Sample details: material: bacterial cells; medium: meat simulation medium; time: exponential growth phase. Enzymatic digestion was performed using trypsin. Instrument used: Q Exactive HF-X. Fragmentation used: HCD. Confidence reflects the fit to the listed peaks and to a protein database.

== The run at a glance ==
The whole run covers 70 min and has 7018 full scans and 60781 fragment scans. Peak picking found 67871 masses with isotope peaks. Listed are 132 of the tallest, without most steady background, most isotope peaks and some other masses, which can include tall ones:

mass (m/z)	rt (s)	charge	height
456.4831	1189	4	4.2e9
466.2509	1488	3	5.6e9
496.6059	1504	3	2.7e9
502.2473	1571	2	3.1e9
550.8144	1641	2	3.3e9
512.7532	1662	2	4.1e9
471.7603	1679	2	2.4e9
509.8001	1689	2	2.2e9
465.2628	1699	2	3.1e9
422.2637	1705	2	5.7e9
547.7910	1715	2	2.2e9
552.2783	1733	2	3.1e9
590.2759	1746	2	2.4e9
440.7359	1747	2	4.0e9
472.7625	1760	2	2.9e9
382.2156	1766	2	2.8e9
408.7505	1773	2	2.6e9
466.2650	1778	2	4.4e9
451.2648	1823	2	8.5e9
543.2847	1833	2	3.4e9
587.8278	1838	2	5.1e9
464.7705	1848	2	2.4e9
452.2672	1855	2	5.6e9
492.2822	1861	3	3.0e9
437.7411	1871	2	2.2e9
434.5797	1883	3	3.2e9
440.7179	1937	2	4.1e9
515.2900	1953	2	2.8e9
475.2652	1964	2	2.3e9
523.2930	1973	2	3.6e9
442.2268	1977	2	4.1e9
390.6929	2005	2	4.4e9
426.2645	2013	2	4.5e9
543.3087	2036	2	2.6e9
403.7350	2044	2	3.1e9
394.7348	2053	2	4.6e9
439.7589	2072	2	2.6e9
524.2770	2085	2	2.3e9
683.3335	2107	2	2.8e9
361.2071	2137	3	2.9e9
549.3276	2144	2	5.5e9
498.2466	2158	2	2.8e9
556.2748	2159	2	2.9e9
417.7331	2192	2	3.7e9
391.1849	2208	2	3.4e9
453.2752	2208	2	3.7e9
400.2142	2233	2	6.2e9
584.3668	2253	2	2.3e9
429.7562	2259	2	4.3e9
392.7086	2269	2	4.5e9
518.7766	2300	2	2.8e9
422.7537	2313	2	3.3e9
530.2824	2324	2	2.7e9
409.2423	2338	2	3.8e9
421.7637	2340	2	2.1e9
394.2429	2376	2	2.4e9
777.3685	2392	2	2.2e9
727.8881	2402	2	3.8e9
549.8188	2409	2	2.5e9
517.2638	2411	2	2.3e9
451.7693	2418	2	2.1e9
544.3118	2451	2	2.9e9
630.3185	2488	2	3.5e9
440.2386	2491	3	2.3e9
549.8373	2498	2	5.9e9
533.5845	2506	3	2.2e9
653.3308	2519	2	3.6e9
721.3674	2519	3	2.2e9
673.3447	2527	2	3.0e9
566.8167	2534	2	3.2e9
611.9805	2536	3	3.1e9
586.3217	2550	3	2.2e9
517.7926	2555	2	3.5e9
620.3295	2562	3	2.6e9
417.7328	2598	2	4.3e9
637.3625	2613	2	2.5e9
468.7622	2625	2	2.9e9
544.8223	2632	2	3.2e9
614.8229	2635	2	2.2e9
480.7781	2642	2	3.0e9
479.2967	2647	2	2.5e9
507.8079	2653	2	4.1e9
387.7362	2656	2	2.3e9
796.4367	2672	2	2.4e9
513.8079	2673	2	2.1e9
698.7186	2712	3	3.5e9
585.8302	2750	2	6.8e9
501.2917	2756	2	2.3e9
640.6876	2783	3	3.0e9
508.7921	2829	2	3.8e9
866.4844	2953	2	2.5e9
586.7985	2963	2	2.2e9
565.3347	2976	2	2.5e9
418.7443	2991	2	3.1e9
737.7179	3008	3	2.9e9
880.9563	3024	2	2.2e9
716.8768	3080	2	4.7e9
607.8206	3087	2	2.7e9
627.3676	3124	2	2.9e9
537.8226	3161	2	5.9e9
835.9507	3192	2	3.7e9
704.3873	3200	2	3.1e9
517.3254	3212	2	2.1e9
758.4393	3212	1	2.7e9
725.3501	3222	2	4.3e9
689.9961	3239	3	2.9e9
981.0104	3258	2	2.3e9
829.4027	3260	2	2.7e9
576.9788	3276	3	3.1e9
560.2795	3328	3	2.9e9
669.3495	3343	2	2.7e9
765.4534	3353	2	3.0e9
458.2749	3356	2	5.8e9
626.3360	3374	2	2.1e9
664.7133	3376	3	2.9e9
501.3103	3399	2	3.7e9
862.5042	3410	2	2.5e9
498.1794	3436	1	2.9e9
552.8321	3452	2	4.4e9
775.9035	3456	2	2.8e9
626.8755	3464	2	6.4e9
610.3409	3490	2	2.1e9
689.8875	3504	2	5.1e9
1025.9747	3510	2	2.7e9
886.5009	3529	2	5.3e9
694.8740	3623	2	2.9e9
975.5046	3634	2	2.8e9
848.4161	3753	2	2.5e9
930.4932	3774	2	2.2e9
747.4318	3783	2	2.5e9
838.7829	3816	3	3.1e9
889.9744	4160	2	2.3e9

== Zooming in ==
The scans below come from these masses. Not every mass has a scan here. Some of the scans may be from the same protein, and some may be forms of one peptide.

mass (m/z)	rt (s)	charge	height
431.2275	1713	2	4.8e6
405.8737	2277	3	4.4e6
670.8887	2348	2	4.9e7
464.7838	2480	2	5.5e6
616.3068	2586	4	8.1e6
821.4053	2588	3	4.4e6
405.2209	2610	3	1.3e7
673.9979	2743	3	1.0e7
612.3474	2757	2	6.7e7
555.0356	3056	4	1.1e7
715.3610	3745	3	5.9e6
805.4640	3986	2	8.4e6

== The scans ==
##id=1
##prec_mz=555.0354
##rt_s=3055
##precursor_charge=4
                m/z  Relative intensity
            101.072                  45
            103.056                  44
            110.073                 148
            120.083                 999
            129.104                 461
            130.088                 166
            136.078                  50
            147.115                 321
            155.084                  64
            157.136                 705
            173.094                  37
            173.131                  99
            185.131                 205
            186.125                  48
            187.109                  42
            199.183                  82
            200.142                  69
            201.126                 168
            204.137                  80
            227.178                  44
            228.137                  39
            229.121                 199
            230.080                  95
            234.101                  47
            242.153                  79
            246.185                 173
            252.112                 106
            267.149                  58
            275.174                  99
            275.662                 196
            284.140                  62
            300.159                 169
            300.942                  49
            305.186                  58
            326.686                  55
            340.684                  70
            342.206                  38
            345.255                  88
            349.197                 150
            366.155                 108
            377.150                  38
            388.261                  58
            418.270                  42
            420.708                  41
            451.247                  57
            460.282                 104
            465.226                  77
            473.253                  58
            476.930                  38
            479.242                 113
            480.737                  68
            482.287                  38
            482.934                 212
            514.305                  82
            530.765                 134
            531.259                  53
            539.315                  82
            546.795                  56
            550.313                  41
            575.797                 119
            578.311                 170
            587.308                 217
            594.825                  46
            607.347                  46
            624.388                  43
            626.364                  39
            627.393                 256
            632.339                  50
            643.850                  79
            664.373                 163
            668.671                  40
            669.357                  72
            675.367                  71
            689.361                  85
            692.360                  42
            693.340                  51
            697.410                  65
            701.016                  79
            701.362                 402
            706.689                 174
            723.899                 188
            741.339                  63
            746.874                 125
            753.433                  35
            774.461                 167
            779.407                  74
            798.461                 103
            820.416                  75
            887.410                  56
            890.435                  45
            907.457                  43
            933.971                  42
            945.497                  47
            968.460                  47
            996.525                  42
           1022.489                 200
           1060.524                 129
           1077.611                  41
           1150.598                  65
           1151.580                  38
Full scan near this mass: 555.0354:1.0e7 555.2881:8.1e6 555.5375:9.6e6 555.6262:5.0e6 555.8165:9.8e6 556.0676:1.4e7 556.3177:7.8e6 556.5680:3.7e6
Top hit: VGGHNLFDNLKDQDGFDVVK (prob. 99%)
Source protein: Aldo/keto reductase (KII88_05925, A0AB35FZC0)
Fragment assignments: [(147.12, "y1"), (246.19, "y2"), (345.26, "y3"), (173.13, "y3^2+"), (460.28, "y4"), (607.35, "y5"), (664.37, "y6"), (779.41, "y7"), (907.46, "y8"), (1022.49, "y9"), (1150.60, "y10"), (575.80, "y10^2+"), (632.34, "y11^2+"), (689.36, "y12^2+"), (746.87, "y13^2+"), (820.42, "y14^2+"), (933.97, "y16^2+"), (668.67, "y17^3+"), (706.69, "y19^3+"), (465.23, "b5"), (578.31, "b6"), (420.71, "b8^2+"), (130.09, "y1-NH3"), (890.44, "y8-NH3"), (129.10, "a2"), (186.13, "a3"), (550.31, "a6"), (252.11, "GGH internal"), (366.16, "GGHN internal"), (377.15, "FDN internal"), (101.07, "immonium Q"), (110.07, "immonium H"), (120.08, "immonium F")]
Looks chimeric with: KLNSAIFPGSQGGPLEHVIAGK/4 at m/z 555.82, with y2 204.14, y3 275.17, y4 388.26, b5 514.31, y6 624.39, b6 627.39, y7 753.43, b7 774.46, y11 1077.61

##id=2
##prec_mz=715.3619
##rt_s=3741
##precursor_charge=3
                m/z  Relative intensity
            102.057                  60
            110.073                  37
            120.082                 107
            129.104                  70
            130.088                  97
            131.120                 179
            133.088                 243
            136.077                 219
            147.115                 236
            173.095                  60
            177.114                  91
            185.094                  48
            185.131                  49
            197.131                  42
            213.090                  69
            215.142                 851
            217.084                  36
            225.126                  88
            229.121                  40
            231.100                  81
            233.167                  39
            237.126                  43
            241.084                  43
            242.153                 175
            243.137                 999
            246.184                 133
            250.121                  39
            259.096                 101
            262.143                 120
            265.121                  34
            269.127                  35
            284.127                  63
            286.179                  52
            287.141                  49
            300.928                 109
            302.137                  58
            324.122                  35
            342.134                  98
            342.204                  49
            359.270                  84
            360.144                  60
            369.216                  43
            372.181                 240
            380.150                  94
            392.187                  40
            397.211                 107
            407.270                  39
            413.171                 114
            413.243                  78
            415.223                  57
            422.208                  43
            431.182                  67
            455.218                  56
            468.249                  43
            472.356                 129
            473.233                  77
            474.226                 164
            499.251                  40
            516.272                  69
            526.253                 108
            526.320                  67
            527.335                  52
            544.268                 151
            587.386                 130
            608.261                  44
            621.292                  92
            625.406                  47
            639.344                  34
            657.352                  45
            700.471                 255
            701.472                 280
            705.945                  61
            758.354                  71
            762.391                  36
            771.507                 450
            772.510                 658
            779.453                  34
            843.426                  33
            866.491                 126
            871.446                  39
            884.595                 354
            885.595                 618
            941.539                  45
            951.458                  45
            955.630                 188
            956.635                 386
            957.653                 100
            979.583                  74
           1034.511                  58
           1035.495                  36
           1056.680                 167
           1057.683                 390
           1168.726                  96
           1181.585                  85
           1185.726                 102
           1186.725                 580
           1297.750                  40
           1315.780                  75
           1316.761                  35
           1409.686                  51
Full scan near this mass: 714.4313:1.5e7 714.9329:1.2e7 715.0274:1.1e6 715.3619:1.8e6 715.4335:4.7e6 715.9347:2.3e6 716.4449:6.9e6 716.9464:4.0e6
Top hit: LQTDYIDIFYIHFPDDK as its M+1 isotope (prob. 90%)
Source protein: Aldo/keto reductase (KII88_05925, A0AB35FZC0)
Fragment assignments: [(147.12, "y1"), (262.14, "y2"), (474.23, "y4"), (758.35, "y6"), (871.45, "y7"), (1034.51, "y8"), (1181.59, "y9"), (1409.69, "y11"), (843.43, "y13^2+"), (951.46, "y15^2+"), (242.15, "b2"), (621.29, "b5"), (129.10, "y1-H2O"), (130.09, "y1-NH3"), (360.14, "y3-NH3"), (225.13, "b2-NH3"), (110.07, "immonium H"), (120.08, "immonium F"), (136.08, "immonium Y")]

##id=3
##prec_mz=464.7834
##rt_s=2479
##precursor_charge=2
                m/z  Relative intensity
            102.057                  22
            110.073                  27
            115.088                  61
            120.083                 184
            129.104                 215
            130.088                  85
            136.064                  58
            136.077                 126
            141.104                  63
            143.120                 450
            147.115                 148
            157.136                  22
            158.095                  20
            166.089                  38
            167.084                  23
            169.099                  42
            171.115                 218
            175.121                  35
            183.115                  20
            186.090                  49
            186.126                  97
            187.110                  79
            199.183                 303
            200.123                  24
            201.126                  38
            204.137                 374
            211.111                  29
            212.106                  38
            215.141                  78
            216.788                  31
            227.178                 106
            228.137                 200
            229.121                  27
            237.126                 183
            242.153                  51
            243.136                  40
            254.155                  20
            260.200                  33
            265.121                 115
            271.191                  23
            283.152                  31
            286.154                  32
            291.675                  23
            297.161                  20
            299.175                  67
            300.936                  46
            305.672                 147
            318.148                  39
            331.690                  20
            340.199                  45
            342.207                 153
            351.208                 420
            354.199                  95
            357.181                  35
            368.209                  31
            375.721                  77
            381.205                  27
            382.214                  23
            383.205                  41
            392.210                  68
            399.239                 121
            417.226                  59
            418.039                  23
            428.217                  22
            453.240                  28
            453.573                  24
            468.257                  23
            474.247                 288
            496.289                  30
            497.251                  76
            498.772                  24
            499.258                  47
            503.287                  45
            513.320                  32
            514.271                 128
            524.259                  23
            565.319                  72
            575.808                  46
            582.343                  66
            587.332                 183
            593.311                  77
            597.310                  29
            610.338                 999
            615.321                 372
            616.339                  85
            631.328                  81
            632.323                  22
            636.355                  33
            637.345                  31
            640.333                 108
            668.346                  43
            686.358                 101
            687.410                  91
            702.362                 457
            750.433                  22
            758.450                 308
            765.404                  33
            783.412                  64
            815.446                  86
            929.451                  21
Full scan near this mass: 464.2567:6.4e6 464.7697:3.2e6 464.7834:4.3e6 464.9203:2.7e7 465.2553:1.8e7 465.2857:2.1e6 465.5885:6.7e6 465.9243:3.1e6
Top hit: AVAALNELK (prob. 95%)
Source protein: Aldo/keto reductase (KII88_05925, A0AB35FZC0)
Fragment assignments: [(147.12, "y1"), (260.20, "y2"), (503.29, "y4"), (687.41, "y6"), (758.45, "y7"), (171.12, "b2"), (242.15, "b3"), (129.10, "y1-H2O"), (130.09, "y1-NH3"), (143.12, "a2"), (102.06, "immonium E")]
Looks chimeric with: LERPNPATYFGK/3 at m/z 464.92, with y2 204.14, b2 243.14, y3 351.21, b3 399.24, y4 514.27, b5 610.34, y5 615.32, y6 686.36, y7 783.41

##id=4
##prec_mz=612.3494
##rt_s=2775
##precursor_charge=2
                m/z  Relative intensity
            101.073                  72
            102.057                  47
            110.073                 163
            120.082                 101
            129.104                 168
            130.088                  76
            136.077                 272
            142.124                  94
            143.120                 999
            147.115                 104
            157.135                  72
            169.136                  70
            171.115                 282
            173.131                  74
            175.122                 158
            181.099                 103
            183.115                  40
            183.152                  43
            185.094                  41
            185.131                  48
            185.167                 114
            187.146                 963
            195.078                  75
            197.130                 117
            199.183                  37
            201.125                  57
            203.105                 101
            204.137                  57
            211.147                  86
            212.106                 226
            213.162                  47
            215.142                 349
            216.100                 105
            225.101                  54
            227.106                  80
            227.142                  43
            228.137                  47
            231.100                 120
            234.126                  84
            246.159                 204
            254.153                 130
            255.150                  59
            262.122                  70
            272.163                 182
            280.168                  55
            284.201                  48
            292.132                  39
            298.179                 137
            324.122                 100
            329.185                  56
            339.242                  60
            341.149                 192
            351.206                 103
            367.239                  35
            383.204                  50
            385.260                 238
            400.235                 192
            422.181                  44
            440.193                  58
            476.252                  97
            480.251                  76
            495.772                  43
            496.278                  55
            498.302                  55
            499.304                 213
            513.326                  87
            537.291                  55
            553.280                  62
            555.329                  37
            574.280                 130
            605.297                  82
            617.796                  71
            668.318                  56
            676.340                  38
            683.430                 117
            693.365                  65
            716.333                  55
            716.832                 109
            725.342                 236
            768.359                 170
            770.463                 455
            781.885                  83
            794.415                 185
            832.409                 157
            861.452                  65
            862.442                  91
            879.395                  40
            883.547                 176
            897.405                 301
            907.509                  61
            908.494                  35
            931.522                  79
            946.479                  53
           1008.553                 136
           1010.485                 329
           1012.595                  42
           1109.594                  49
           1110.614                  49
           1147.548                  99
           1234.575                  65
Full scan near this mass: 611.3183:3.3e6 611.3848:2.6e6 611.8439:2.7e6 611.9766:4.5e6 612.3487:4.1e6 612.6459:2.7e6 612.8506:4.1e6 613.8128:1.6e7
Top hit: NPEISAVIPGAR (prob. 99%)
Source protein: a variant or close relative of Aldo/keto reductase (KII88_05925, A0AB35FZC0)
Fragment assignments: [(175.12, "y1"), (246.16, "y2"), (400.24, "y4"), (513.33, "y5"), (683.43, "y7"), (770.46, "y8"), (883.55, "y9"), (1012.60, "y10"), (555.33, "y11^2+"), (212.11, "b2"), (341.15, "b3"), (383.20, "y4-NH3"), (195.08, "b2-NH3"), (324.12, "b3-NH3"), (693.37, "b7-H2O"), (102.06, "immonium E")]
Looks chimeric with: GITINTSHIEYETEAR/3 at m/z 611.97, with b2 171.12, b3 272.16, y4 476.25, y5 605.30, y6 768.36, y7 897.41, y9 1147.55

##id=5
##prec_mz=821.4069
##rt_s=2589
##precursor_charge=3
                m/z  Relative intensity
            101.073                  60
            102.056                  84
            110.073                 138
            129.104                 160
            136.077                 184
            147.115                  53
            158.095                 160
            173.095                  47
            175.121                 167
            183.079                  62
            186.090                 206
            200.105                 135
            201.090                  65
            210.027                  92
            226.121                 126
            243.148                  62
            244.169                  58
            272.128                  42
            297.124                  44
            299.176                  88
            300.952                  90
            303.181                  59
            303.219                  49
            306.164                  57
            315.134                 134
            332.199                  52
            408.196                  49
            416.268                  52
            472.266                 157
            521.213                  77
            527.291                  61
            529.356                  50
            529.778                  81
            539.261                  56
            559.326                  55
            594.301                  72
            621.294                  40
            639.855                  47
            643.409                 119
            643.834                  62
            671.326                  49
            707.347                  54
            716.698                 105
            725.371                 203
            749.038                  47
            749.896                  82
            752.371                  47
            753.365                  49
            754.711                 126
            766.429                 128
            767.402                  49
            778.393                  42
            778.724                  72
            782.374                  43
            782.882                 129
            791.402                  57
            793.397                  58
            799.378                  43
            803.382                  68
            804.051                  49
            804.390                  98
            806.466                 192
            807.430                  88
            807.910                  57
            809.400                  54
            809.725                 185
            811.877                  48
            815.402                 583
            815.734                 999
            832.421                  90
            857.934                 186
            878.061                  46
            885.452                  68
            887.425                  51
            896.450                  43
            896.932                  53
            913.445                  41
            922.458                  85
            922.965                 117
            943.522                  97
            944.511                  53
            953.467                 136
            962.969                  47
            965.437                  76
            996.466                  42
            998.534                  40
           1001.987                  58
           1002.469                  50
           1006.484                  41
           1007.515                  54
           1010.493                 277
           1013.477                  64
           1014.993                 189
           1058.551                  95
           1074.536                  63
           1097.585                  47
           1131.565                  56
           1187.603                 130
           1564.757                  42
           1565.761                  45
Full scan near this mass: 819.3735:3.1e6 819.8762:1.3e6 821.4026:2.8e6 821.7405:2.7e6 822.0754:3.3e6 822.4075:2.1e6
Top hit: EANKNNQVDYVEDHYNLIQR (prob. 99%)
Source protein: Aldo/keto reductase (KII88_05925, A0AB35FZC0)
Fragment assignments: [(175.12, "y1"), (303.18, "y2"), (416.27, "y3"), (529.36, "y4"), (806.47, "y6"), (943.52, "y7"), (472.27, "y7^2+"), (1058.55, "y8"), (529.78, "y8^2+"), (1187.60, "y9"), (594.30, "y9^2+"), (643.83, "y10^2+"), (725.37, "y11^2+"), (1564.76, "y12"), (782.88, "y12^2+"), (832.42, "y13^2+"), (896.45, "y14^2+"), (953.47, "y15^2+"), (1010.49, "y16^2+"), (1074.54, "y17^2+"), (716.70, "y17^3+"), (1131.57, "y18^2+"), (754.71, "y18^3+"), (778.39, "y19^3+"), (201.09, "b2"), (315.13, "b3"), (671.33, "b6"), (799.38, "b7"), (1013.48, "b9"), (158.10, "y1-NH3"), (1001.99, "y16-NH3^2+"), (183.08, "b2-H2O"), (297.12, "b3-H2O"), (539.26, "b5-H2O"), (102.06, "a1"), (173.10, "a2"), (815.40, "precursor-H2O^3+"), (815.73, "precursor-NH3^3+"), (186.09, "AN internal"), (243.15, "NK internal"), (101.07, "immonium Q"), (110.07, "immonium H"), (136.08, "immonium Y"), (778.72, "y19^3+ M+1"), (1565.76, "y12 M+1")]

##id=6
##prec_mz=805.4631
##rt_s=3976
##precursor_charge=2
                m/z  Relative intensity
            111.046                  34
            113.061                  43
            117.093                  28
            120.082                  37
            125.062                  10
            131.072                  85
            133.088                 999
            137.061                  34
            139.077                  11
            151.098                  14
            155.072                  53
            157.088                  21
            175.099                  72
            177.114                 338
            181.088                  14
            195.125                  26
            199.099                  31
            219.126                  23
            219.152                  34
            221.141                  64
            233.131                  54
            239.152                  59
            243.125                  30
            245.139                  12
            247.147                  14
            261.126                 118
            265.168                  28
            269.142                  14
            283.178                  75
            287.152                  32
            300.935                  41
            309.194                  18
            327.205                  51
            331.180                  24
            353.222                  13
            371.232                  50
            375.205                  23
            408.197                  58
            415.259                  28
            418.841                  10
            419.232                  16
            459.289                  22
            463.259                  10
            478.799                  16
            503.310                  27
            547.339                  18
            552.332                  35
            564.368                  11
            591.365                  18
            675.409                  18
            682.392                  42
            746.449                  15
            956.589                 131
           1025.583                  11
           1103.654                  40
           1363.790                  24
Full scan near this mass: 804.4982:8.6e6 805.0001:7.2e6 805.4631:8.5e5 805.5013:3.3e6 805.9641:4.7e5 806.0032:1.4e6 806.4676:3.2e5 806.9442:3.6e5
Top hit: FVPYFPLASGLLTGK (prob. 90%)
Source protein: Aldo/keto reductase (KII88_05925, A0AB35FZC0)
Fragment assignments: [(675.41, "y7"), (746.45, "y8"), (956.59, "y10"), (478.80, "y10^2+"), (1103.65, "y11"), (552.33, "y11^2+"), (1363.79, "y13"), (682.39, "y13^2+"), (247.15, "b2"), (219.15, "a2"), (120.08, "immonium F")]

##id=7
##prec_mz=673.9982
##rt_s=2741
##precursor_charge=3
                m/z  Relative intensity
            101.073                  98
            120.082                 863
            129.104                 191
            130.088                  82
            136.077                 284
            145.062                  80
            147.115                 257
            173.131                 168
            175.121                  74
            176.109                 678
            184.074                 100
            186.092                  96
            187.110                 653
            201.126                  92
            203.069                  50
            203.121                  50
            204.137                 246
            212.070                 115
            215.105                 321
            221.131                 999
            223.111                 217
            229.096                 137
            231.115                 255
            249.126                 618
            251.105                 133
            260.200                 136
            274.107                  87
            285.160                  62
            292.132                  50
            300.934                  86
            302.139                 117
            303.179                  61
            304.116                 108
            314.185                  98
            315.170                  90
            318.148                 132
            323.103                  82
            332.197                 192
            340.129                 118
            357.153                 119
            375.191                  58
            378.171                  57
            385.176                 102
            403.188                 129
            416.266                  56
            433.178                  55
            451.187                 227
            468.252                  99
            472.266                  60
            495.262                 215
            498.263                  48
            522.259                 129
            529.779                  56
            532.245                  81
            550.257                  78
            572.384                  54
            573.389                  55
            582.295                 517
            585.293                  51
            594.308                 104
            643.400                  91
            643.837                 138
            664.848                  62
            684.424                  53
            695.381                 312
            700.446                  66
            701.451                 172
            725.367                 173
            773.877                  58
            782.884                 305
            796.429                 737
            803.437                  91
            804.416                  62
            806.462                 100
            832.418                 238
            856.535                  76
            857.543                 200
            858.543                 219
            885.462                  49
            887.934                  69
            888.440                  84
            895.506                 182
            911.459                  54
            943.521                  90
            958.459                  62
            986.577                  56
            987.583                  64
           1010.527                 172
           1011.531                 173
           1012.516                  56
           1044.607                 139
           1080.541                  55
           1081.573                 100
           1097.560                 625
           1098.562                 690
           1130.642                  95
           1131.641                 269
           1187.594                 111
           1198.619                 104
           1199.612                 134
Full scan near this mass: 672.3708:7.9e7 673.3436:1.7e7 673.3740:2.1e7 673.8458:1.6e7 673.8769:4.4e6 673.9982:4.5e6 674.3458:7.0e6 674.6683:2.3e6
Against scan 5, the neutral mass is about 442.23 Da lighter. Recurring here: that scan's y7, y7^2+, y8^2+, y9, y10^2+, y11^2+, y12^2+ and y13^2+. Moved by the same mass: that scan's b6 to 229.10 (b2 here), b7 to 357.15 (b3 here).
Top hit: NNQVDYVEDHYNLIQR (prob. 90%)
Source protein: Aldo/keto reductase (KII88_05925, A0AB35FZC0)
Fragment assignments: [(175.12, "y1"), (303.18, "y2"), (416.27, "y3"), (643.40, "y5"), (806.46, "y6"), (943.52, "y7"), (472.27, "y7^2+"), (529.78, "y8^2+"), (1187.59, "y9"), (643.84, "y10^2+"), (725.37, "y11^2+"), (782.88, "y12^2+"), (832.42, "y13^2+"), (229.10, "b2"), (357.15, "b3"), (585.29, "y9-H2O^2+"), (773.88, "y12-H2O^2+"), (887.93, "y14-NH3^2+"), (212.07, "b2-NH3"), (340.13, "b3-NH3"), (101.07, "immonium Q"), (136.08, "immonium Y"), (888.44, "y14-NH3^2+ M+1")]
Looks chimeric with: FTSDVTLSYQGK/2 at m/z 673.34, with y1 147.12, y2 204.14, b2 249.13, y3 332.20, b4 451.19, y4 495.26, b5 550.26, y5 582.30, y6 695.38, y7 796.43, y9 1010.53, y10 1097.56

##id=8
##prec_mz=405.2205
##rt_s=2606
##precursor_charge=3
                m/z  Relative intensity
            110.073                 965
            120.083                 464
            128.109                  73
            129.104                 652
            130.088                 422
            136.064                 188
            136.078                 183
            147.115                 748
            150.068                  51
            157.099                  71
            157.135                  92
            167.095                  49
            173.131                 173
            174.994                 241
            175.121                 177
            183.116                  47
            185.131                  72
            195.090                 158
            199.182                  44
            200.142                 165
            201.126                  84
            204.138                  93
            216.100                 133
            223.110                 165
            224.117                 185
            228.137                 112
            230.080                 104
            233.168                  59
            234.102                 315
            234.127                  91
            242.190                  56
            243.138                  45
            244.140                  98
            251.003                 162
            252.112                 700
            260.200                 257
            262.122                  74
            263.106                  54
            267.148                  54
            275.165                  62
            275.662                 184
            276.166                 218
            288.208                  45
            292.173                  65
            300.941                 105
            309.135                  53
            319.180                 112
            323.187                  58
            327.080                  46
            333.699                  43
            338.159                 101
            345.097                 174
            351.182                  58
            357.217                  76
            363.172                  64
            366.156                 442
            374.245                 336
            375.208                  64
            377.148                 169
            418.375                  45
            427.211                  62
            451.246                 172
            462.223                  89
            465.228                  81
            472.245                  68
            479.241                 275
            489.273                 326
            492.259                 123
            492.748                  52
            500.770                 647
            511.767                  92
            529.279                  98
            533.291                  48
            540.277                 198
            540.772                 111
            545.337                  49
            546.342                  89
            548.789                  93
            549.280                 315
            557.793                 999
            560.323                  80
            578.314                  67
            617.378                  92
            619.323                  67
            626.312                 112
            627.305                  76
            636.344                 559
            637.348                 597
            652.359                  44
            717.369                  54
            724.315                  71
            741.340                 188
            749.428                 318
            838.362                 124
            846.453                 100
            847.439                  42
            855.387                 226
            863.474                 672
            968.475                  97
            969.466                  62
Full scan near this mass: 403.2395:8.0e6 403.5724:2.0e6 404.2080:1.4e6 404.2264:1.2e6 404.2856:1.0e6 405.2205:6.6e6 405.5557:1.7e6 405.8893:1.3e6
Compared with scan 1, the neutral mass is about 1003.47 Da lighter. The peaks in common include that scan's b5, b6 and y1.
Top hit: VGGHNLFDNLK (prob. 99%)
Source protein: Aldo/keto reductase (KII88_05925, A0AB35FZC0)
Fragment assignments: [(147.12, "y1"), (260.20, "y2"), (374.25, "y3"), (489.27, "y4"), (636.34, "y5"), (749.43, "y6"), (863.47, "y7"), (500.77, "y8^2+"), (529.28, "y9^2+"), (557.79, "y10^2+"), (157.10, "b2"), (351.18, "b4"), (465.23, "b5"), (578.31, "b6"), (130.09, "y1-NH3"), (242.19, "y2-H2O"), (357.22, "y3-NH3"), (472.25, "y4-NH3"), (846.45, "y7-NH3"), (492.26, "y8-NH3^2+"), (548.79, "y10-H2O^2+"), (549.28, "y10-NH3^2+"), (129.10, "a2"), (323.19, "a4"), (167.10, "GH-CO internal"), (195.09, "GH internal"), (200.14, "NL-CO internal"), (224.12, "HN-CO internal"), (228.14, "NL internal"), (230.08, "DN internal"), (252.11, "HN internal"), (263.11, "FD internal"), (309.14, "GHN internal"), (366.16, "GGHN internal"), (375.21, "NLF internal"), (377.15, "FDN internal"), (110.07, "immonium H"), (120.08, "immonium F")]

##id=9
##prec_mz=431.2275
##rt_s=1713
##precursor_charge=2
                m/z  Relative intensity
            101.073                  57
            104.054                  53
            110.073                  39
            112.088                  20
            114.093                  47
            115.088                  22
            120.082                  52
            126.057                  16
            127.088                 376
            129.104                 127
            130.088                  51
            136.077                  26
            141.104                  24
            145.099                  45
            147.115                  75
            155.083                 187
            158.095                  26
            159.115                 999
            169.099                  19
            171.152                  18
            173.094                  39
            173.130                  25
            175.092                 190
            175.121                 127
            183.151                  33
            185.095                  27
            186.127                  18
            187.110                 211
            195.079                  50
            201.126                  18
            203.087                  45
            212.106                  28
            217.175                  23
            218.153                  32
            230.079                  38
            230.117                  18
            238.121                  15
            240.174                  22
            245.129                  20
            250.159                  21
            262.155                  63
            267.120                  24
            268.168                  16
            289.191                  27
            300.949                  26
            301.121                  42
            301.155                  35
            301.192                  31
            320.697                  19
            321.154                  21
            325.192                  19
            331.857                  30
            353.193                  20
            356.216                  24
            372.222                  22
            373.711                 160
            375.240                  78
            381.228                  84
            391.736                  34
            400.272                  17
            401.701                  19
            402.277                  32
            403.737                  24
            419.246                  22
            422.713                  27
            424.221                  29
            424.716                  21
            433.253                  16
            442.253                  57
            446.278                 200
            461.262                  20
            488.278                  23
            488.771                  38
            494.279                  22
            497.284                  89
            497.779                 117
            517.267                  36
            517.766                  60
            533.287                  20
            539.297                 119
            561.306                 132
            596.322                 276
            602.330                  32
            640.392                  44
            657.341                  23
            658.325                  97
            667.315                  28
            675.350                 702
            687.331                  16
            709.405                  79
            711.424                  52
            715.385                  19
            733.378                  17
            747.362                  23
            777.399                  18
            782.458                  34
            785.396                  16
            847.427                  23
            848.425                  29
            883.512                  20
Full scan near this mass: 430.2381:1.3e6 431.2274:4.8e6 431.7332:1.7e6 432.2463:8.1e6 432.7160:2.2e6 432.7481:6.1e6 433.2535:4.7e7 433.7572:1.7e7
Top hit: SVNDALSR (prob. 90%)
Source protein: Aldo/keto reductase (KII88_05925, A0AB35FZC0)
Fragment assignments: [(175.12, "y1"), (262.16, "y2"), (375.24, "y3"), (446.28, "y4"), (561.31, "y5"), (675.35, "y6"), (187.11, "b2"), (301.16, "b3"), (158.10, "y1-NH3"), (245.13, "y2-NH3"), (657.34, "y6-H2O"), (658.33, "y6-NH3"), (169.10, "b2-H2O"), (159.12, "a2"), (422.71, "precursor-NH3^2+"), (173.13, "LS-CO internal"), (201.13, "LS internal"), (230.08, "ND internal"), (112.09, "immonium R-NH3")]

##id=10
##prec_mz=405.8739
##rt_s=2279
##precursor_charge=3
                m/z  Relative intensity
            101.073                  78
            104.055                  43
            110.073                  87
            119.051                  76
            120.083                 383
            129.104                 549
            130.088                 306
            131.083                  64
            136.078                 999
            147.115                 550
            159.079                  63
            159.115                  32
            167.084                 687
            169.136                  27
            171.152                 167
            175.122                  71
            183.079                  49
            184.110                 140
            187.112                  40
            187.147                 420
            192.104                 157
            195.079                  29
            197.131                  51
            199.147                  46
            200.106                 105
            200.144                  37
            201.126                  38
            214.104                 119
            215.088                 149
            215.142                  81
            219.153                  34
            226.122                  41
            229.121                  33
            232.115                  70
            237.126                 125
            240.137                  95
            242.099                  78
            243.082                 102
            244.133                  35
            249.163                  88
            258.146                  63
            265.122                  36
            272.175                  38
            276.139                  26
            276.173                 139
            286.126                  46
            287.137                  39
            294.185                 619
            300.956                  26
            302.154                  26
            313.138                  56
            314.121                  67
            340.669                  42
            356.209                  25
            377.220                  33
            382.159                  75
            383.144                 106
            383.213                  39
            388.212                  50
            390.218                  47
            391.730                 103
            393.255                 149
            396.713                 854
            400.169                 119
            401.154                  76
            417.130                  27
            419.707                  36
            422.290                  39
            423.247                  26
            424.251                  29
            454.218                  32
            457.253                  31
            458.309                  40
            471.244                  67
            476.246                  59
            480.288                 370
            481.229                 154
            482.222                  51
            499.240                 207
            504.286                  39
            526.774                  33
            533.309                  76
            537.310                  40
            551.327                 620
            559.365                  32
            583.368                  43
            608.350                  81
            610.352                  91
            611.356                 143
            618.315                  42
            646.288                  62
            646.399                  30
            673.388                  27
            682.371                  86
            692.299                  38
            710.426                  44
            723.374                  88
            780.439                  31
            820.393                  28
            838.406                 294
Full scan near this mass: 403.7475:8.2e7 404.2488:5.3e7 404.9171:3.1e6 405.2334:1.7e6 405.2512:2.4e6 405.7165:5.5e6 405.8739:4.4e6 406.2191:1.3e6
Top hit: YTIDDADKFK (prob. 99%)
Source protein: Aldo/keto reductase (KII88_05925, A0AB35FZC0)
Fragment assignments: [(147.12, "y1"), (294.19, "y2"), (537.31, "y4"), (608.35, "y5"), (723.37, "y6"), (838.41, "y7"), (419.71, "y7^2+"), (476.25, "y8^2+"), (526.77, "y9^2+"), (265.12, "b2"), (129.10, "y1-H2O"), (130.09, "y1-NH3"), (276.17, "y2-H2O"), (820.39, "y7-H2O"), (237.13, "a2"), (417.13, "DDAD internal"), (120.08, "immonium F"), (136.08, "immonium Y")]
Looks chimeric with: QMASVFK/2 at m/z 405.72, with y3 393.26, y4 480.29, y5 551.33, y6 682.37

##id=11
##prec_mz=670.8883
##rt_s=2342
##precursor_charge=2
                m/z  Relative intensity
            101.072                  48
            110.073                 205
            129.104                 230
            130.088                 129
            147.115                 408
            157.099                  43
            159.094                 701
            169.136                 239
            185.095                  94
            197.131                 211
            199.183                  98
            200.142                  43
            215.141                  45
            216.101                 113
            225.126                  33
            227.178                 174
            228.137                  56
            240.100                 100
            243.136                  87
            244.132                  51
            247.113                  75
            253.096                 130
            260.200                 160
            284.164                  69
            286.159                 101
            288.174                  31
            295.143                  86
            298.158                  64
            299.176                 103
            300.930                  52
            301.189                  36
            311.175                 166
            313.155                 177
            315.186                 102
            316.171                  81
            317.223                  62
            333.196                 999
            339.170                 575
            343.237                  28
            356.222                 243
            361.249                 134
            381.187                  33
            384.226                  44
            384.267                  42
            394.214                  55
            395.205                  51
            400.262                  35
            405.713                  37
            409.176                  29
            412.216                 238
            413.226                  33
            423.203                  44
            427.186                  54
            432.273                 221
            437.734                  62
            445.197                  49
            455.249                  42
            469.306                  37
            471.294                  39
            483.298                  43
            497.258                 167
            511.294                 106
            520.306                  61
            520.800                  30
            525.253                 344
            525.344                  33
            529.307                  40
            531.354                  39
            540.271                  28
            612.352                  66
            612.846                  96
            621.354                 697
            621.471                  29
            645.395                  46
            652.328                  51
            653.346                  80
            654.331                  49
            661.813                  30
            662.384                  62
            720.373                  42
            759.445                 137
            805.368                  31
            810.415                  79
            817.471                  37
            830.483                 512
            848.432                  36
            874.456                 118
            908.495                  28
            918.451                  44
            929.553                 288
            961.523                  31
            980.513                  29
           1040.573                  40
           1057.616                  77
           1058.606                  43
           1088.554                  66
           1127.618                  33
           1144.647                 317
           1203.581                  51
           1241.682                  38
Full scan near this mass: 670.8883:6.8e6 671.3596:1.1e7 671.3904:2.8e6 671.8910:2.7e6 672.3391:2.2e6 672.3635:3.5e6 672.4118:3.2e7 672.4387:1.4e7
Top hit: VPSQVANNVATLK (prob. 99%)
Source protein: Aldo/keto reductase (KII88_05925, A0AB35FZC0)
Fragment assignments: [(147.12, "y1"), (260.20, "y2"), (361.25, "y3"), (531.35, "y5"), (645.40, "y6"), (759.45, "y7"), (830.48, "y8"), (929.55, "y9"), (1057.62, "y10"), (529.31, "y10^2+"), (1144.65, "y11"), (621.35, "y12^2+"), (197.13, "b2"), (284.16, "b3"), (511.29, "b5"), (810.42, "b8"), (129.10, "y1-H2O"), (130.09, "y1-NH3"), (343.24, "y3-H2O"), (520.31, "y10-H2O^2+"), (520.80, "y10-NH3^2+"), (1127.62, "y11-NH3"), (612.35, "y12-H2O^2+"), (612.85, "y12-NH3^2+"), (394.21, "b4-H2O"), (169.14, "a2"), (483.30, "a5"), (295.14, "PSQ-H2O internal"), (299.18, "QVA internal"), (313.16, "PSQ internal"), (101.07, "immonium Q")]
Looks chimeric with: HDGILEDEDGIK/2 at m/z 670.83, with b2 253.10, y3 317.22, b4 423.20, y7 805.37, y8 918.45, y10 1088.55, y11 1203.58

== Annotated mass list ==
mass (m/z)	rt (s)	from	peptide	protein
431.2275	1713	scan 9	SVNDALSR	Aldo/keto reductase (A0AB35FZC0)
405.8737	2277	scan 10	YTIDDADKFK	Aldo/keto reductase (A0AB35FZC0)
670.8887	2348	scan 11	VPSQVANNVATLK	Aldo/keto reductase (A0AB35FZC0)
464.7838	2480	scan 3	AVAALNELK	Aldo/keto reductase (A0AB35FZC0)
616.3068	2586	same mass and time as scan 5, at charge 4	EANKNNQVDYVEDHYNLIQR	Aldo/keto reductase (A0AB35FZC0)
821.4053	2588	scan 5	EANKNNQVDYVEDHYNLIQR	Aldo/keto reductase (A0AB35FZC0)
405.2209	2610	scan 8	VGGHNLFDNLK	Aldo/keto reductase (A0AB35FZC0)
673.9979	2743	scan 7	NNQVDYVEDHYNLIQR	Aldo/keto reductase (A0AB35FZC0)
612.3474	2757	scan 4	NPEISAVIPGAR	a variant or close relative of Aldo/keto reductase (A0AB35FZC0)
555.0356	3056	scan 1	VGGHNLFDNLKDQDGFDVVK	Aldo/keto reductase (A0AB35FZC0)
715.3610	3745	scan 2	LQTDYIDIFYIHFPDDK as its M+1 isotope	Aldo/keto reductase (A0AB35FZC0)
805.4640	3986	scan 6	FVPYFPLASGLLTGK	Aldo/keto reductase (A0AB35FZC0)

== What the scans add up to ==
- Scans 1, 2, 3, 4, 5, 6, 7, 8, 9, 10 and 11: 11 peptides of Aldo/keto reductase (KII88_05925, A0AB35FZC0) or of its close relatives.